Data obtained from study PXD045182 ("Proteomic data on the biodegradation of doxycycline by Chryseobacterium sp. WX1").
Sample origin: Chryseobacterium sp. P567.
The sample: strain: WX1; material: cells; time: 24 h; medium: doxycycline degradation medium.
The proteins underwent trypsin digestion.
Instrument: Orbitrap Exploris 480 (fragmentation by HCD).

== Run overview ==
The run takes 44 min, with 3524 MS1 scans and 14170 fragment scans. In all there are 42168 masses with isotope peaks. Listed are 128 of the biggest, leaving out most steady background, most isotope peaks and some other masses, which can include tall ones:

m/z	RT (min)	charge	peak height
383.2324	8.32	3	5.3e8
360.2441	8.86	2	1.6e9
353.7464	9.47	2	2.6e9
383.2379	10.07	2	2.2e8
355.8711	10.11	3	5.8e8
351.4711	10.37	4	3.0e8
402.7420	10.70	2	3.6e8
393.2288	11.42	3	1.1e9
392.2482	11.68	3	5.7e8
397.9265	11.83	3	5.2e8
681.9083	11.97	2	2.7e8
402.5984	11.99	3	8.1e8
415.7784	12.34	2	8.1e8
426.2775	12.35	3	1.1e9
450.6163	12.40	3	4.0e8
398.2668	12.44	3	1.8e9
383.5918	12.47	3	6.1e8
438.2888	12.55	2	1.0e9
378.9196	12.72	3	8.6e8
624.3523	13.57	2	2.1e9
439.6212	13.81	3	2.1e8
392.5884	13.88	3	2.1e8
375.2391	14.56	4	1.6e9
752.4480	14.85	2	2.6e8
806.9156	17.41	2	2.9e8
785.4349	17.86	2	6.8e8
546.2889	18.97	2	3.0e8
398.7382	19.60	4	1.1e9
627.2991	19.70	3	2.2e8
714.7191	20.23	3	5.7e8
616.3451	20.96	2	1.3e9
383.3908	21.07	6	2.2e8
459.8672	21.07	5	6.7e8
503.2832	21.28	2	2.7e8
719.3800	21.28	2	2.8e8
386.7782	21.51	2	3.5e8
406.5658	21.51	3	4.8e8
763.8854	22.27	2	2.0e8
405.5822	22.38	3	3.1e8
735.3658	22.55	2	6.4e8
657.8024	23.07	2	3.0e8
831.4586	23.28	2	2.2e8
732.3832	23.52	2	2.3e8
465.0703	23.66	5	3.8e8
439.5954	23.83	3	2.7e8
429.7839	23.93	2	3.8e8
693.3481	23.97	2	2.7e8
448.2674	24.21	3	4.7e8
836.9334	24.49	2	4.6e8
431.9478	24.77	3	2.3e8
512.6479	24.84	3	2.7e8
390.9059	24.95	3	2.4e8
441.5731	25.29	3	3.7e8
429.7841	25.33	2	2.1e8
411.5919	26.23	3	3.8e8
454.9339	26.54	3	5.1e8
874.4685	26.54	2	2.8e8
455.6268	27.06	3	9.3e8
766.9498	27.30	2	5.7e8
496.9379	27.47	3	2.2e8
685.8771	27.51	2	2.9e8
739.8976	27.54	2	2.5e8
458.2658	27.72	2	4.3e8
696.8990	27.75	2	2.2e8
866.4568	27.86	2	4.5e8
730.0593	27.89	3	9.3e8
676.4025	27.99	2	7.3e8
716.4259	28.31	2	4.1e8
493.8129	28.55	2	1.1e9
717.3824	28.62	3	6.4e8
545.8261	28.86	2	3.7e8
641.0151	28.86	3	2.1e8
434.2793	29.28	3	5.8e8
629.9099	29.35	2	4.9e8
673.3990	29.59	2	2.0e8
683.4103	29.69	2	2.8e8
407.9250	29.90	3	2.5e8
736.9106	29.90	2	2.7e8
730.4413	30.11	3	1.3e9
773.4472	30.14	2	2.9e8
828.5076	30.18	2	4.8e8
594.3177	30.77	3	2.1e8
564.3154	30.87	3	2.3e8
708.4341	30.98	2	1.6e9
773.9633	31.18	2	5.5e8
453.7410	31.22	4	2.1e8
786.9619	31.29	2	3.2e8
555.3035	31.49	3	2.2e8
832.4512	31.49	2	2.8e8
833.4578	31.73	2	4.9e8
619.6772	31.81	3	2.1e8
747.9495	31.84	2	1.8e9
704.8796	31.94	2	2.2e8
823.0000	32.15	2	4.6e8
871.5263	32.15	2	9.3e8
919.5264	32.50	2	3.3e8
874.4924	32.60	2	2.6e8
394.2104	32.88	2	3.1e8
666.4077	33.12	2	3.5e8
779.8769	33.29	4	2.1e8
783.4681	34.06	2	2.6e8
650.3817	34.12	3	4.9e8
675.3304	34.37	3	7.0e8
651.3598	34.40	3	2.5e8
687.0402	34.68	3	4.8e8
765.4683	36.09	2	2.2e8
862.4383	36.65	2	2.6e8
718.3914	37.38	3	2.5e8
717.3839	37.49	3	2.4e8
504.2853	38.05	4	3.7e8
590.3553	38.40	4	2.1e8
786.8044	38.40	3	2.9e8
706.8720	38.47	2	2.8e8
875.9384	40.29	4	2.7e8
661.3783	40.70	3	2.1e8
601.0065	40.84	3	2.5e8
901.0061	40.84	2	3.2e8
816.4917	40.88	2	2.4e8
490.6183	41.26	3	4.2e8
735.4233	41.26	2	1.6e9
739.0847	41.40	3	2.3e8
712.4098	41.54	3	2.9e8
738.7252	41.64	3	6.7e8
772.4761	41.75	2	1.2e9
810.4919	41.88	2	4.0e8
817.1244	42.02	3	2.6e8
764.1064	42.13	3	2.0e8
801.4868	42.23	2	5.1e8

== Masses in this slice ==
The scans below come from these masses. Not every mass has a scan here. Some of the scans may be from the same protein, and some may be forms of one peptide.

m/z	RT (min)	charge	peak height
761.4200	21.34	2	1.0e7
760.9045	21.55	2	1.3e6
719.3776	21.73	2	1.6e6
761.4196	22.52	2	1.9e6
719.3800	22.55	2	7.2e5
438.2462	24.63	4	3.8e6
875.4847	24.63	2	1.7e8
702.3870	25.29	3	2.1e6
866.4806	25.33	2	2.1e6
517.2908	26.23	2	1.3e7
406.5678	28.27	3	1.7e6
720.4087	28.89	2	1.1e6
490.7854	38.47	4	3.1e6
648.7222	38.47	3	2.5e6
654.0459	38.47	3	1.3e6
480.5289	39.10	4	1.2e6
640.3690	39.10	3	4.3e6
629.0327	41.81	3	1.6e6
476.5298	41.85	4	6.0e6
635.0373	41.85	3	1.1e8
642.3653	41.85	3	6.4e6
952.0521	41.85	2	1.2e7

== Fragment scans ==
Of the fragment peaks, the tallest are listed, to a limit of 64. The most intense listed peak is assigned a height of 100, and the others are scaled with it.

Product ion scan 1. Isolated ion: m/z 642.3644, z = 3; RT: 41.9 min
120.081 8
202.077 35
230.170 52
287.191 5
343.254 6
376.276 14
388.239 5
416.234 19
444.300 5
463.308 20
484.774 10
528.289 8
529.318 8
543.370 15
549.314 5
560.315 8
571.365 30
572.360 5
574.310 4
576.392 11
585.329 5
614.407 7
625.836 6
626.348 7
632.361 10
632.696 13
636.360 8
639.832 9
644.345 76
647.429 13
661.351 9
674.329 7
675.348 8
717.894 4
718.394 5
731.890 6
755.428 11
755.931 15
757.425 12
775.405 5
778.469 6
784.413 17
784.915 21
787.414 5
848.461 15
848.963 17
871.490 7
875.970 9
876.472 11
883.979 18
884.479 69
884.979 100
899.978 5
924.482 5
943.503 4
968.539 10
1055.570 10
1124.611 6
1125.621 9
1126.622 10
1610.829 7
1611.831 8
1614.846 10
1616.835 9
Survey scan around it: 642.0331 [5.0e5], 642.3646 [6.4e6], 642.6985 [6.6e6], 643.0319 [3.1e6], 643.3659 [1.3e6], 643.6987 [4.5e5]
Fragment ions: none
Best match: unassigned

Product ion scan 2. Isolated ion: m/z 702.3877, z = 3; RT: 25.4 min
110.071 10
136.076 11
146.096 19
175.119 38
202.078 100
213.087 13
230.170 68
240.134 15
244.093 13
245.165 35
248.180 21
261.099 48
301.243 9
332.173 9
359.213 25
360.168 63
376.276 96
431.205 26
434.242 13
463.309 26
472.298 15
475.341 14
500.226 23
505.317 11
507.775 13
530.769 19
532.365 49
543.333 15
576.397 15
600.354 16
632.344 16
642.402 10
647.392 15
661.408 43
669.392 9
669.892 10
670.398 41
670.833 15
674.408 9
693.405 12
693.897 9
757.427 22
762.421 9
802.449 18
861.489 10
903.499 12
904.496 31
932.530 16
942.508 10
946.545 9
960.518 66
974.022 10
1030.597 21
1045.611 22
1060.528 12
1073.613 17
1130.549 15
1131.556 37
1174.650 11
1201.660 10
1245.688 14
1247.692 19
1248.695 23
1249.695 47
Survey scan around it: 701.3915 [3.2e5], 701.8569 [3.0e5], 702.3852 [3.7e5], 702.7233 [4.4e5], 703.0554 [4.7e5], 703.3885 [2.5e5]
Fragment ions: tag ion (230.170) | y1 (376.276) | y2 (475.341) | y7-H2O^2+ (507.775) | y3 (532.365) | b3 (600.354) | y4 (661.408) | b5 (802.449) | b6 (903.499) | y6 (904.496) | a7 (932.530) | b7-H2O (942.508) | b7 (960.518) | b9 (1201.660)
Best match: [+229.1629]-QLETTTGLQN[+0.9840]QEGVK[+229.1629]
How sure: likely, 75%
Alternative assignments: [+229.1629]-QLETTTGLQNQ[+0.9840]EGVK[+229.1629], unlikely, 25%
Too few site-determining ions to place the modification firmly.

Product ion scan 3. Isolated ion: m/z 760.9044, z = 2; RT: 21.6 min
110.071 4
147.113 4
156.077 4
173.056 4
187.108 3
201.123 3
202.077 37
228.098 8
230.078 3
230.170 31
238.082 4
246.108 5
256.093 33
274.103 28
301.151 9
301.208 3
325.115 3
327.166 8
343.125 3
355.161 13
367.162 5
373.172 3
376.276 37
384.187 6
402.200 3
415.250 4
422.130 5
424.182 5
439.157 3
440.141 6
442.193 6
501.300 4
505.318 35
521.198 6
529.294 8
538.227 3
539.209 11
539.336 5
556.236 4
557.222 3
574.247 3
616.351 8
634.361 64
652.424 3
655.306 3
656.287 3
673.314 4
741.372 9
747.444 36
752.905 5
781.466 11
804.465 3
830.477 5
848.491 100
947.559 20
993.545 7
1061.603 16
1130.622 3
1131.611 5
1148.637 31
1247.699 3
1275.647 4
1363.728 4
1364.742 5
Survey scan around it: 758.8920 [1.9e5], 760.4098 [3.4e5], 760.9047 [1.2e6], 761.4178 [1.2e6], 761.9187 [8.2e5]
Fragment ions: b2 (173.056) | int(VS) (187.108) | int(TV) (201.123) | tag ion (230.170) | a3 (246.108) | b3-H2O (256.093) | b3 (274.103) | int(VSN) (301.151) | b4-H2O (355.161) | b4 (373.172) | y1 (376.276) | int(TVSN) (402.200) | b5-H2O (442.193) | y2 (505.318) | b6-H2O (556.236) | b6-NH3 (557.222) | b6 (574.247) | y3-H2O (616.351) | y3 (634.361) | b7-H2O (655.306) | b7-NH3 (656.287) | b7 (673.314) | y4 (747.444) | y5-H2O (830.477) | y5 (848.491) | y6 (947.559) | y7 (1061.603) | y8-H2O (1130.622) | y8-NH3 (1131.611) | y8 (1148.637) | y9 (1247.699)
Best match: DGTVSNVTIEEK[+229.1629]
How sure: confident, 99%

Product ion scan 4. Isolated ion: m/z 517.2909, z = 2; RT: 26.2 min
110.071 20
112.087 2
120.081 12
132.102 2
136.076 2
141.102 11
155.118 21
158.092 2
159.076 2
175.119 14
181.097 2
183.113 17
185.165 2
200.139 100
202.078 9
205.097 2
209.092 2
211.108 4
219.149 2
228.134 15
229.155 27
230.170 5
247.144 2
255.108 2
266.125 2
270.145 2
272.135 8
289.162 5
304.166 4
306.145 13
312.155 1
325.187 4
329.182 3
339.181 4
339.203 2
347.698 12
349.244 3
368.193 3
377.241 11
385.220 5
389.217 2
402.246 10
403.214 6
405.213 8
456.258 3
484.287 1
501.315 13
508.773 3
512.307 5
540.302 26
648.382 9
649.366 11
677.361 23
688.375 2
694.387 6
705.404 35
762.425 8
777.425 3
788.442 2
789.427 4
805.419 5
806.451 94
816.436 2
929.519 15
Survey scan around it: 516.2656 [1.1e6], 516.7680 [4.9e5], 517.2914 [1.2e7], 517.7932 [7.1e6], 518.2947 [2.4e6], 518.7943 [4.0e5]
Fragment ions: R-NH3 immonium (112.087) | F immonium (120.081) | y1-NH3 (158.092) | int(TG) (159.076) | y1 (175.119) | a2 (200.139) | int(GF) (205.097) | b2-NH3 (211.108) | int(FV-CO) (219.149) | b2 (228.134) | int(FV) (247.144) | y2-NH3 (272.135) | y2 (289.162) | int(GFV) (304.166) | int(TGF) (306.145) | b3-NH3 (312.155) | b3 (329.182) | b4-H2O (368.193) | y3-NH3 (385.220) | y3 (402.246) | int(TGFV) (405.213) | y4-NH3 (484.287) | y4 (501.315) | y5 (648.382) | y6-NH3 (688.375) | y6 (705.404) | y7-H2O (788.442) | y7-NH3 (789.427) | y7 (806.451)
Best match: NITGFVINR
How sure: confident, 99%

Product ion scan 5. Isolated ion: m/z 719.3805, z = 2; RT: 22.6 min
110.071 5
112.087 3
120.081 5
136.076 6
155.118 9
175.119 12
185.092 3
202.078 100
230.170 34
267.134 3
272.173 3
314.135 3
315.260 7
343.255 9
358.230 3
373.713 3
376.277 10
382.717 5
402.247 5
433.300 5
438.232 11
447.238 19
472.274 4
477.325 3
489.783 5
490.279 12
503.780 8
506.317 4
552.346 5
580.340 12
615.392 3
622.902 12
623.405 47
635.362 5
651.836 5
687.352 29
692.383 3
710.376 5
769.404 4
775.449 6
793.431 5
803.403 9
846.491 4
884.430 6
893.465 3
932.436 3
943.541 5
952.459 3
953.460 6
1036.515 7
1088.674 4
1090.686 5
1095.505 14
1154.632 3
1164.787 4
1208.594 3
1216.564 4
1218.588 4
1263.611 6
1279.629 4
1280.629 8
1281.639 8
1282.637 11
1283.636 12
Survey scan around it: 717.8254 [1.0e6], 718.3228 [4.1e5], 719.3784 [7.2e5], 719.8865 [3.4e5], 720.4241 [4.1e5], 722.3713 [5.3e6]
Fragment ions: R-NH3 immonium (112.087) | Y immonium (136.076) | y1 (175.119) | tag ion (230.170) | a1 (315.260) | b1 (343.255) | y3 (402.247) | b2 (506.317) | b3 (635.362) | b4 (692.383) | parent-H2O^2+ (710.376) | b5 (793.431) | y7 (803.403) | y8 (932.436) | b7 (1036.515) | y9 (1095.505)
Best match: [+229.1629]-IYEGTNEINR
How sure: confident, 99%

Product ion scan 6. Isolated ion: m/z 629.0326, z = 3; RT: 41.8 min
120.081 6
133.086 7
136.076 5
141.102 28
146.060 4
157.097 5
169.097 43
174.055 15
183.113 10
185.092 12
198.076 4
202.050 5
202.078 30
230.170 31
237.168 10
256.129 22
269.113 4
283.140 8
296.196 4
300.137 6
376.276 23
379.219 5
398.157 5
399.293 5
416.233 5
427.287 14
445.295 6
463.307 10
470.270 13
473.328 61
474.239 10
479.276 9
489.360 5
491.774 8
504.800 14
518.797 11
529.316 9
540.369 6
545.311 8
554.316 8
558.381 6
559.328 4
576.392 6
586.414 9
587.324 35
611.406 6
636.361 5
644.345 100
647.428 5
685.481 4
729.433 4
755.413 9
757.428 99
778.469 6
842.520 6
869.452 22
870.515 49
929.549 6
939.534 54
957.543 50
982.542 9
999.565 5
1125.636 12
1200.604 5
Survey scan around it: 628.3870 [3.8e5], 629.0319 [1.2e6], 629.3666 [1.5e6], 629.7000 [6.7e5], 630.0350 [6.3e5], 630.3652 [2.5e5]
Fragment ions: none
Best match: no peptide assigned

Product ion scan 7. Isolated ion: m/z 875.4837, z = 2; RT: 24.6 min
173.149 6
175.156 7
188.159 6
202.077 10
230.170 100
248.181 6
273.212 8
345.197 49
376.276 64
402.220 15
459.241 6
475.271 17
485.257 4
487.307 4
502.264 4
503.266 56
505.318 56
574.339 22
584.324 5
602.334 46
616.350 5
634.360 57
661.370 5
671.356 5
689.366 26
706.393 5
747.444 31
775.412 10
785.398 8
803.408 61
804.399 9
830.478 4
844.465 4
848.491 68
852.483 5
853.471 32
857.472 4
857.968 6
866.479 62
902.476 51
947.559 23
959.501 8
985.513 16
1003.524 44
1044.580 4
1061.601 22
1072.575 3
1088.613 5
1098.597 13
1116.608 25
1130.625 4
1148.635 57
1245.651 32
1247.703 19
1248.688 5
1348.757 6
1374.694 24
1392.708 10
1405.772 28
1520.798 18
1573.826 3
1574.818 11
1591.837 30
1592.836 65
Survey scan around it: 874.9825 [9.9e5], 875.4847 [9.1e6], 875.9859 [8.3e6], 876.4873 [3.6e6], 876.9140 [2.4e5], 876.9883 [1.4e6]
Compared with scan 3, the neutral mass is about 229.16 Da heavier. Recurring here: that scan's y2, y3, y4, y5, y6, y7, y8 and y9. Shifted by that mass: scan 3's b2 to 402.220, b3 to 503.266, b4 to 602.334, b6 to 803.408, b7 to 902.476.
Fragment ions: tag ion (230.170) | b1 (345.197) | y1 (376.276) | b2 (402.220) | a3 (475.271) | b3-H2O (485.257) | y2-H2O (487.307) | b3 (503.266) | y2 (505.318) | a4 (574.339) | b4-H2O (584.324) | b4 (602.334) | y3-H2O (616.350) | y3 (634.360) | a5 (661.370) | b5-H2O (671.356) | b5 (689.366) | y4 (747.444) | a6 (775.412) | b6-H2O (785.398) | b6 (803.408) | y5-H2O (830.478) | y5 (848.491) | parent-H2O^2+ (866.479) | b7 (902.476) | y6 (947.559) | b8-H2O (985.513) | b8 (1003.524) | y7-NH3 (1044.580) | y7 (1061.601) | a9 (1088.613) | b9-H2O (1098.597) | b9 (1116.608) | y8-H2O (1130.625) | y8 (1148.635) | b10 (1245.651) | y9 (1247.703) | y10 (1348.757) | b11 (1374.694) | y11 (1405.772)
Best match: [+229.1629]-DGTVSNVTIEEK[+229.1629]
How sure: confident, 99%

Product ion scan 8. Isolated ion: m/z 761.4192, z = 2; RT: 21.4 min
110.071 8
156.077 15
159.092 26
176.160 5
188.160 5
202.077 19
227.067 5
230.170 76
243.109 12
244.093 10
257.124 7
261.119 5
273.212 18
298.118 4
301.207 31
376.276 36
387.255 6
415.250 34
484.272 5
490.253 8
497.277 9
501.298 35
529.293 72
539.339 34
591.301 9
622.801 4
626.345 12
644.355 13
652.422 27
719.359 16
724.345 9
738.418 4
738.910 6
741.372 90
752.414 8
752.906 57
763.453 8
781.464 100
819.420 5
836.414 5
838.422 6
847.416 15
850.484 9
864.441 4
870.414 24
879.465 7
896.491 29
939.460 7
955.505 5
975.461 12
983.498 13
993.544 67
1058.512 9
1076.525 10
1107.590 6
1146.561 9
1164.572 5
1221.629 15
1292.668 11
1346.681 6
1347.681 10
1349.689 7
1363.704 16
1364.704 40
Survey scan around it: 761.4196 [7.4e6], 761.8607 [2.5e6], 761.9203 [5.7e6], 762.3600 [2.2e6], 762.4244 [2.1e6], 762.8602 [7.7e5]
Fragment ions: tag ion (230.170) | a1 (273.212) | b1 (301.207) | y1 (376.276) | a2 (387.255) | b2 (415.250) | y6^2+ (497.277) | a3 (501.298) | b3 (529.293) | y2 (539.339) | b4 (626.345) | y3 (652.422) | b5-NH3 (724.345) | b5 (741.372) | parent-H2O^2+ (752.414) | parent-NH3^2+ (752.906) | y4-H2O (763.453) | y4 (781.464) | b6 (870.414) | y5-NH3 (879.465) | y5 (896.491) | a7 (955.505) | b7 (983.498) | y6 (993.544) | y7 (1107.590) | b8 (1146.561) | y8 (1221.629)
Best match: [+229.1629]-ANNPN[+0.9840]EIYK[+229.1629]
How sure: confident, 99%

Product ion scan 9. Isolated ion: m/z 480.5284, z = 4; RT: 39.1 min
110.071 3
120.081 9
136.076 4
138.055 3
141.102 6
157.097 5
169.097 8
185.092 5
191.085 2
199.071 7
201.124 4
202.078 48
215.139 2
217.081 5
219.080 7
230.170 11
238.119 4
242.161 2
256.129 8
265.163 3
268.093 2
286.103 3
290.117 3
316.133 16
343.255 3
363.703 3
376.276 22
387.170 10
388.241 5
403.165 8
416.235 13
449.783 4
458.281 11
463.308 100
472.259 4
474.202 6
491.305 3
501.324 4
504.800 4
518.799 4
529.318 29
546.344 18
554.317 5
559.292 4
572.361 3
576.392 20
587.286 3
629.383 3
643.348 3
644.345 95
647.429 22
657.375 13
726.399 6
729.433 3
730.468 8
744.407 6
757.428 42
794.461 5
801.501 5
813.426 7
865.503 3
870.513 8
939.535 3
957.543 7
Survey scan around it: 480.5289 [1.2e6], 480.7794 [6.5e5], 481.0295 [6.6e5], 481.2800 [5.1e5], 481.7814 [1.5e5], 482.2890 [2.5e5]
Fragment ions: int(PA-CO) (141.102) | int(SP-CO) (157.097) | int(PA) (169.097) | int(SP) (185.092) | int(AM[+15.9949]-CO) (191.085) | int(LS) (201.124) | int(AM[+15.9949]) (219.080) | tag ion (230.170) | int(SPA-H2O) (238.119) | int(SPA) (256.129) | int(AM[+15.9949]A) (290.117) | int(PAM[+15.9949]) (316.133) | y1 (376.276) | int(PAM[+15.9949]A) (387.170) | a2 (388.241) | int(SPAM[+15.9949]) (403.165) | b2 (416.235) | y2 (463.308) | a3 (501.324) | b3 (529.318) | y3 (576.392) | int(PAM[+15.9949]AIS) (587.286) | b4 (644.345) | y4 (647.429) | a5 (729.433) | y5-CH4SO (730.468) | b5 (757.428) | y5 (794.461) | y6-CH4SO (801.501) | y6 (865.503) | b6 (870.513) | b7-H2O (939.535) | b7 (957.543)
Best match: [+229.1629]-GELDLLSPAM[+15.9949]AISK[+229.1629]
How sure: confident, 99%

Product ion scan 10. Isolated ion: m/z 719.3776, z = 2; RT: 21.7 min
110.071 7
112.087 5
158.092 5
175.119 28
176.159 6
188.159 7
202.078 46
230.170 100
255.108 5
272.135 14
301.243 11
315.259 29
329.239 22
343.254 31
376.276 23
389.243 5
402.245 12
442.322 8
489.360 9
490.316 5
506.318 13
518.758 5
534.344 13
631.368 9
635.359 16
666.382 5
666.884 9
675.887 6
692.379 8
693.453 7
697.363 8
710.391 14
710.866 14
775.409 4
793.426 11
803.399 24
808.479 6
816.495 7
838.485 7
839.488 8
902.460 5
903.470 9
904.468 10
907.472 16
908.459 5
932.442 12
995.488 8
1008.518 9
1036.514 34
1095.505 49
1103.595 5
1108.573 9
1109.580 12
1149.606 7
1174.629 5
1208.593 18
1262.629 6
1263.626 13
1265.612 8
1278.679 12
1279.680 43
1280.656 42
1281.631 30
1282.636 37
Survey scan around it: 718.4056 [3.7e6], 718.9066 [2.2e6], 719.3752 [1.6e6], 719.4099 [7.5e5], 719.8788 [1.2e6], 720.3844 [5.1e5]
Same precursor as scan 5. Recurring here: scan 5's b4, b5, b7, y1, y3, y7, y8 and y9.
Fragment ions: R-NH3 immonium (112.087) | y1-NH3 (158.092) | y1 (175.119) | tag ion (230.170) | y2-NH3 (272.135) | a1 (315.259) | b1 (343.254) | y3 (402.245) | b2 (506.318) | b3 (635.359) | b4 (692.379) | parent-NH3^2+ (710.866) | b5 (793.426) | y7 (803.399) | b6 (907.472) | y8 (932.442) | a7 (1008.518) | b7 (1036.514) | y9 (1095.505) | b8 (1149.606)
Best match: [+229.1629]-IYEGTNEINR
How sure: confident, 99%

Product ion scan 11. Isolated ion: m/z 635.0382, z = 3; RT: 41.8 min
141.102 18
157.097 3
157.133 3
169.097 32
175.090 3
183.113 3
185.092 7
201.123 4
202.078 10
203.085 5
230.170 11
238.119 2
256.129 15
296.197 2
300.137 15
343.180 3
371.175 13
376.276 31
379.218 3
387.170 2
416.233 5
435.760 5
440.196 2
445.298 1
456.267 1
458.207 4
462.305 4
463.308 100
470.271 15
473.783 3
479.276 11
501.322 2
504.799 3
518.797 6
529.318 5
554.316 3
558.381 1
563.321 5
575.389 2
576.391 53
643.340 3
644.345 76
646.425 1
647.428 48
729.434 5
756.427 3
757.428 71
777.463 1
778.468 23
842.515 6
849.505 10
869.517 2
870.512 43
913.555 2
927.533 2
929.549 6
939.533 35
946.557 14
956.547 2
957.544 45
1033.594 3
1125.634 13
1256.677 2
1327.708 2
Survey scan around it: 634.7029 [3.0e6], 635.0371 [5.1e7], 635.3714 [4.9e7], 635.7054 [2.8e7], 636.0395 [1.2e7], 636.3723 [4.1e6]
Compared with scan 9, the neutral mass is about 15.99 Da lighter. Recurring here: scan 9's b4, b5, b6, b7, y1, y2, y3 and y4. Moved by the same mass: scan 9's y5 to 778.468, y6 to 849.505.
Fragment ions: int(PA-CO) (141.102) | int(SP-CO) (157.097) | int(PA) (169.097) | int(AM-CO) (175.090) | int(LS-H2O) (183.113) | int(SP) (185.092) | int(LS) (201.123) | int(AM) (203.085) | tag ion (230.170) | int(SPA-H2O) (238.119) | int(SPA) (256.129) | int(PAM) (300.137) | int(PAMA) (371.175) | y1 (376.276) | int(SPAM) (387.170) | b2 (416.233) | y2-H2O (445.298) | y2 (463.308) | y7^2+ (473.783) | a3 (501.322) | b3 (529.318) | y3-H2O (558.381) | y3 (576.391) | b4 (644.345) | y4 (647.428) | a5 (729.434) | b5 (757.428) | y5 (778.468) | a6 (842.515) | y6 (849.505) | b6 (870.512) | a7 (929.549) | b7-H2O (939.533) | y7 (946.557) | b7 (957.544) | y8 (1033.594) | b9 (1125.634) | b10 (1256.677) | b11 (1327.708)
Best match: [+229.1629]-GELDLLSPAMAISK[+229.1629]
How sure: confident, 99%

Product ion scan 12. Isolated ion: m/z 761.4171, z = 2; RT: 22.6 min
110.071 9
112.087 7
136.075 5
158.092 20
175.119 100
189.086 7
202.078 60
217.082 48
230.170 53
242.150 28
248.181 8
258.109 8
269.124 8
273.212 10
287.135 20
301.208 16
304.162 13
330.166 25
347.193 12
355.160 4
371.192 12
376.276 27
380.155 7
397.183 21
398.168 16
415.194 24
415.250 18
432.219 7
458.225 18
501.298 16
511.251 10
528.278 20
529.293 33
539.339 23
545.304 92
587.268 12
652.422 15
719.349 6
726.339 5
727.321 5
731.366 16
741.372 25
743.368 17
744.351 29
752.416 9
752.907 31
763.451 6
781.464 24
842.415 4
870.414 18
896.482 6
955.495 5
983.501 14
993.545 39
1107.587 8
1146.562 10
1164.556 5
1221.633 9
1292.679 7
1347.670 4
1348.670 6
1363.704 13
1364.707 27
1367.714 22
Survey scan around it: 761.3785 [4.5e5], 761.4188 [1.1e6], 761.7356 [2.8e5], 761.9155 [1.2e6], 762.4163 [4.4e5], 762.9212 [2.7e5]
The same precursor as scan 8. Recurring here: that scan's b8, y1, y2, y3, y4, y6, y7 and y8.
Fragment ions: Y immonium (136.075) | tag ion (230.170) | a1 (273.212) | b1 (301.208) | y1 (376.276) | b2 (415.250) | a3 (501.298) | b3 (529.293) | y2 (539.339) | y3 (652.422) | b5 (741.372) | parent-H2O^2+ (752.416) | parent-NH3^2+ (752.907) | y4-H2O (763.451) | y4 (781.464) | a6 (842.415) | b6 (870.414) | b7 (983.501) | y6 (993.545) | y7 (1107.587) | b8 (1146.562) | y8 (1221.633)
Best match: [+229.1629]-ANNPN[+0.9840]EIYK[+229.1629]
How sure: confident, 99%

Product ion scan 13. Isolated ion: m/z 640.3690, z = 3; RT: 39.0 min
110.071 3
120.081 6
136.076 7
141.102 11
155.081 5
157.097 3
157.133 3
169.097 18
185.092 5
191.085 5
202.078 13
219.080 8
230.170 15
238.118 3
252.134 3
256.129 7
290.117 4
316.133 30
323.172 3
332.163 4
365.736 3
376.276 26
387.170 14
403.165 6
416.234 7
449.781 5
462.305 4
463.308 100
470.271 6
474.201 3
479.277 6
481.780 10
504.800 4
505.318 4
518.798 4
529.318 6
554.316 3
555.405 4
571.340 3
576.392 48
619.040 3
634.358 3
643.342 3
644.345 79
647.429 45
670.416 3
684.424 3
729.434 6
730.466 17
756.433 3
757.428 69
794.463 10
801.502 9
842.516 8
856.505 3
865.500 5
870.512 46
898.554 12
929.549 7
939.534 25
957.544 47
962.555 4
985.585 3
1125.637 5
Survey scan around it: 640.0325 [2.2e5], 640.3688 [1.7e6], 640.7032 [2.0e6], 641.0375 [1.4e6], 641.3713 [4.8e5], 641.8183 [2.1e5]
Same neutral mass as scan 9, at another charge and at about the same time. Recurring here: scan 9's b6, b7, y1, y2, y3, y4, y5 and y6.
Fragment ions: int(PA-CO) (141.102) | int(SP-CO) (157.097) | int(PA) (169.097) | int(SP) (185.092) | int(AM[+15.9949]-CO) (191.085) | int(AM[+15.9949]) (219.080) | tag ion (230.170) | int(SPA-H2O) (238.118) | int(SPA) (256.129) | int(AM[+15.9949]A) (290.117) | int(PAM[+15.9949]) (316.133) | int(M[+15.9949]AI) (332.163) | y1 (376.276) | int(PAM[+15.9949]A) (387.170) | int(SPAM[+15.9949]) (403.165) | b2 (416.234) | y7-CH4SO^2+ (449.781) | y2 (463.308) | y7^2+ (481.780) | b3 (529.318) | y3 (576.392) | parent-CH4SO^3+ (619.040) | b4 (644.345) | y4 (647.429) | a5 (729.434) | y5-CH4SO (730.466) | b5 (757.428) | y5 (794.463) | y6-CH4SO (801.502) | a6 (842.516) | y6 (865.500) | b6 (870.512) | y7-CH4SO (898.554) | a7 (929.549) | b7-H2O (939.534) | b7 (957.544) | y7 (962.555) | y8-CH4SO (985.585) | b9 (1125.637)
Best match: [+229.1629]-GELDLLSPAM[+15.9949]AISK[+229.1629]
How sure: confident, 99%

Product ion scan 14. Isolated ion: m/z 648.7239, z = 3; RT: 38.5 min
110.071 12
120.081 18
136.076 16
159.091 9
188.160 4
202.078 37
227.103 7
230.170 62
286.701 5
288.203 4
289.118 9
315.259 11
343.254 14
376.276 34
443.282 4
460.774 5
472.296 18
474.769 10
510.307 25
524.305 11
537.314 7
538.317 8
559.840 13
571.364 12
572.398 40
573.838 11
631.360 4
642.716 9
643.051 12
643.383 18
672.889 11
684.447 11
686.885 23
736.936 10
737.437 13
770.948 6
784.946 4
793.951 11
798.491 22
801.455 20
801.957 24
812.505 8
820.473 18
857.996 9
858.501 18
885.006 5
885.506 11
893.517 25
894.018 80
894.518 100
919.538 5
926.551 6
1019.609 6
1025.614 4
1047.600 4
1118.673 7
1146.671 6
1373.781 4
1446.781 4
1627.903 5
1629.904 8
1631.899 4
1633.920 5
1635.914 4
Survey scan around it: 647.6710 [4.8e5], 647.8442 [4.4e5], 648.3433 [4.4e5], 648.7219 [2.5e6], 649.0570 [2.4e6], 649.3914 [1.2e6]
Fragment ions: tag ion (230.170) | y3^2+ (286.701) | a1 (315.259) | b1 (343.254) | y1 (376.276) | b2 (472.296) | b3 (571.364) | y3 (572.398) | parent-H2O^3+ (642.716) | parent-NH3^3+ (643.051) | parent-NH3^3+ iso1 (643.383) | b4 (684.447) | y11^2+ (736.936) | y11^2+ iso1 (737.437) | y12^2+ (801.455) | y12^2+ iso1 (801.957) | b5 (812.505) | y5 (820.473) | y6 (919.538) | b6 (926.551) | b7 (1025.614) | y10 (1373.781)
Best match: [+229.1629]-IEVIQNVVPEPVK[+229.1629] plus a sodium ion in place of a proton (+21.982 Da), site not determined
How sure: probable, 90%

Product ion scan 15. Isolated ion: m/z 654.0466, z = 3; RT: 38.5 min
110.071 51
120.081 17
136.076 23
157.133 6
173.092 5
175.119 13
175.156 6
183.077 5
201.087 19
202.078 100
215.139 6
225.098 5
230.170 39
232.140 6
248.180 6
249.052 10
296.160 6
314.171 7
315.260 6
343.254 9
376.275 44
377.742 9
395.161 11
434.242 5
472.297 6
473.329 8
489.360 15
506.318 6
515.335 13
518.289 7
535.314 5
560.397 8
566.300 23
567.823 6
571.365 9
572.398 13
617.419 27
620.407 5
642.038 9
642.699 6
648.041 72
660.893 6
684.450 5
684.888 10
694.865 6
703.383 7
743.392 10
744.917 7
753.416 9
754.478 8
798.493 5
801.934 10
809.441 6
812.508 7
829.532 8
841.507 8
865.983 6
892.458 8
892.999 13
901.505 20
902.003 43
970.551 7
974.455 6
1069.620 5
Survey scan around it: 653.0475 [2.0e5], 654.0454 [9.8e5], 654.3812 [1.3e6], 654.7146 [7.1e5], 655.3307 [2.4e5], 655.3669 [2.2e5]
Compared with scan 14, the neutral mass is about 15.97 Da heavier. Recurring here: that scan's b1, b2, b3, b4, b5, y1 and y3. Moved by the same mass, divided by the ion's charge: scan 14's y11^2+ to 744.917, y12^2+ to 809.441.
Fragment ions: tag ion (230.170) | a1 (315.260) | b1 (343.254) | y1 (376.275) | b2 (472.297) | y8-NH3^2+ (566.300) | b3 (571.365) | y3 (572.398) | parent-H2O^3+ (648.041) | b4 (684.450) | y11^2+ (744.917) | y12^2+ (809.441) | b5 (812.508)
Best match: [+229.1629]-IEVIQNVVPEPVK[+229.1629], carrying a potassium ion in place of a proton (+37.956 Da) at an undetermined site
How sure: probable, 90%

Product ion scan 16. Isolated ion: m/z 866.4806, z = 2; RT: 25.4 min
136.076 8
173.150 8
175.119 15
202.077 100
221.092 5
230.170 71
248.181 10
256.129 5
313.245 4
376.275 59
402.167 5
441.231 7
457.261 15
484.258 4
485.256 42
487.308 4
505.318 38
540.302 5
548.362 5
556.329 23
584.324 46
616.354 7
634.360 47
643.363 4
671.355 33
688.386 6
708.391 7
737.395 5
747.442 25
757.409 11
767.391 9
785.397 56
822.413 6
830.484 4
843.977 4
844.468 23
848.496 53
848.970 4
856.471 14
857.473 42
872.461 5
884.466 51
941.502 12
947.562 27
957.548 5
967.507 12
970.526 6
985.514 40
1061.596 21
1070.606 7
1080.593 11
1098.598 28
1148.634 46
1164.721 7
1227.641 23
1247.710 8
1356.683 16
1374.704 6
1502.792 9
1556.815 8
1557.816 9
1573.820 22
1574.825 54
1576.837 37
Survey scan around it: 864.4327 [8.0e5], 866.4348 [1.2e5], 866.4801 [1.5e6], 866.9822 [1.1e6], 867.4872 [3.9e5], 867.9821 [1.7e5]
Compared with scan 7, the neutral mass is about 18.01 Da lighter. Shared peaks include that scan's y2, y3, y4, y5, y6, y7, y8 and y9. Moved by the same mass: that scan's b3 to 485.256, b4 to 584.324, b5 to 671.355, b6 to 785.397, b7 to 884.466.
Fragment ions: tag ion (230.170) | y1 (376.275) | a3 (457.261) | b3 (485.256) | y2-H2O (487.308) | y2 (505.318) | a4 (556.329) | b4 (584.324) | y3-H2O (616.354) | y3 (634.360) | a5 (643.363) | b5 (671.355) | y4 (747.442) | a6 (757.409) | b6-H2O (767.391) | b6 (785.397) | y5-H2O (830.484) | y5 (848.496) | a7 (856.471) | parent-H2O^2+ (857.473) | b7 (884.466) | y6 (947.562) | b8-H2O (967.507) | b8 (985.514) | y7 (1061.596) | a9 (1070.606) | b9-H2O (1080.593) | b9 (1098.598) | y8 (1148.634) | b10 (1227.641) | y9 (1247.710) | b11 (1356.683)
Best match: [+229.1629]-DGT[-18.0106]VSNVTIEEK[+229.1629]
How sure: likely, 65%
Alternative assignments: [+229.1629]-D[-18.0106]GTVSNVTIEEK[+229.1629], unlikely, 25%
Too few site-determining ions to place the modification firmly.

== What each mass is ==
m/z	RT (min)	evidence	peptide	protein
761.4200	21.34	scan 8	[+229.1629]-ANNPN[+0.9840]EIYK[+229.1629]	TonB family protein (A0A411DI79)
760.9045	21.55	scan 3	DGTVSNVTIEEK[+229.1629]	TonB family protein (A0A411DI79)
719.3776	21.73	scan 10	[+229.1629]-IYEGTNEINR	Acyl-CoA dehydrogenase (A0A411DTL8)
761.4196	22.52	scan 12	[+229.1629]-ANNPN[+0.9840]EIYK[+229.1629]	TonB family protein (A0A411DI79)
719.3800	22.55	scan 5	[+229.1629]-IYEGTNEINR	Acyl-CoA dehydrogenase (A0A411DTL8)
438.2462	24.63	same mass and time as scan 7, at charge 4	[+229.1629]-DGTVSNVTIEEK[+229.1629]	TonB family protein (A0A411DI79)
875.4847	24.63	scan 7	[+229.1629]-DGTVSNVTIEEK[+229.1629]	TonB family protein (A0A411DI79)
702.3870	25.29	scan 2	[+229.1629]-QLETTTGLQN[+0.9840]QEGVK[+229.1629] (site uncertain)	TonB family protein (A0A411DI79)
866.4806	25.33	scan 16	[+229.1629]-DGT[-18.0106]VSNVTIEEK[+229.1629] (site uncertain)	TonB family protein (A0A411DI79)
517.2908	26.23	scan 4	NITGFVINR	Acyl-CoA dehydrogenase (A0A411DTL8)
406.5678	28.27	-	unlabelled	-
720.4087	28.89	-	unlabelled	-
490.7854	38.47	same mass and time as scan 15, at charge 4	[+229.1629]-IEVIQNVVPEPVK[+229.1629] plus a potassium ion in place of a proton (+37.956 Da), site not determined	TonB family protein (A0A411DI79)
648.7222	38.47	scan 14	[+229.1629]-IEVIQNVVPEPVK[+229.1629] + a sodium ion in place of a proton (+21.982 Da) (site open)	TonB family protein (A0A411DI79)
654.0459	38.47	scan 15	[+229.1629]-IEVIQNVVPEPVK[+229.1629] plus a potassium ion in place of a proton (+37.956 Da), site not determined	TonB family protein (A0A411DI79)
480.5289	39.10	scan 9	[+229.1629]-GELDLLSPAM[+15.9949]AISK[+229.1629]	Acyl-CoA dehydrogenase (A0A411DTL8)
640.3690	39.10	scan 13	[+229.1629]-GELDLLSPAM[+15.9949]AISK[+229.1629]	Acyl-CoA dehydrogenase (A0A411DTL8)
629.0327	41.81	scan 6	unlabelled	-
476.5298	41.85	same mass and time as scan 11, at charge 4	[+229.1629]-GELDLLSPAMAISK[+229.1629]	Acyl-CoA dehydrogenase (A0A411DTL8)
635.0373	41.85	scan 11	[+229.1629]-GELDLLSPAMAISK[+229.1629]	Acyl-CoA dehydrogenase (A0A411DTL8)
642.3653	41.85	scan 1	unlabelled	-
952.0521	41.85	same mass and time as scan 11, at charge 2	[+229.1629]-GELDLLSPAMAISK[+229.1629]	Acyl-CoA dehydrogenase (A0A411DTL8)

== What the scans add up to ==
- Scans 2, 3, 7, 8, 12, 14, 15 and 16: 4 peptides of TonB family protein (EU348_01930, A0A411DI79, Chryseobacterium indologenes). These scans cover residues 108-120, 134-148, 172-180 and 226-237 of its 280 residues.
- Scans 4, 5, 9, 10, 11 and 13: 3 peptides of Acyl-CoA dehydrogenase (EU348_21935, A0A411DTL8, Chryseobacterium indologenes). These scans cover residues 200-208, 404-413 and 427-440 of its 591 residues.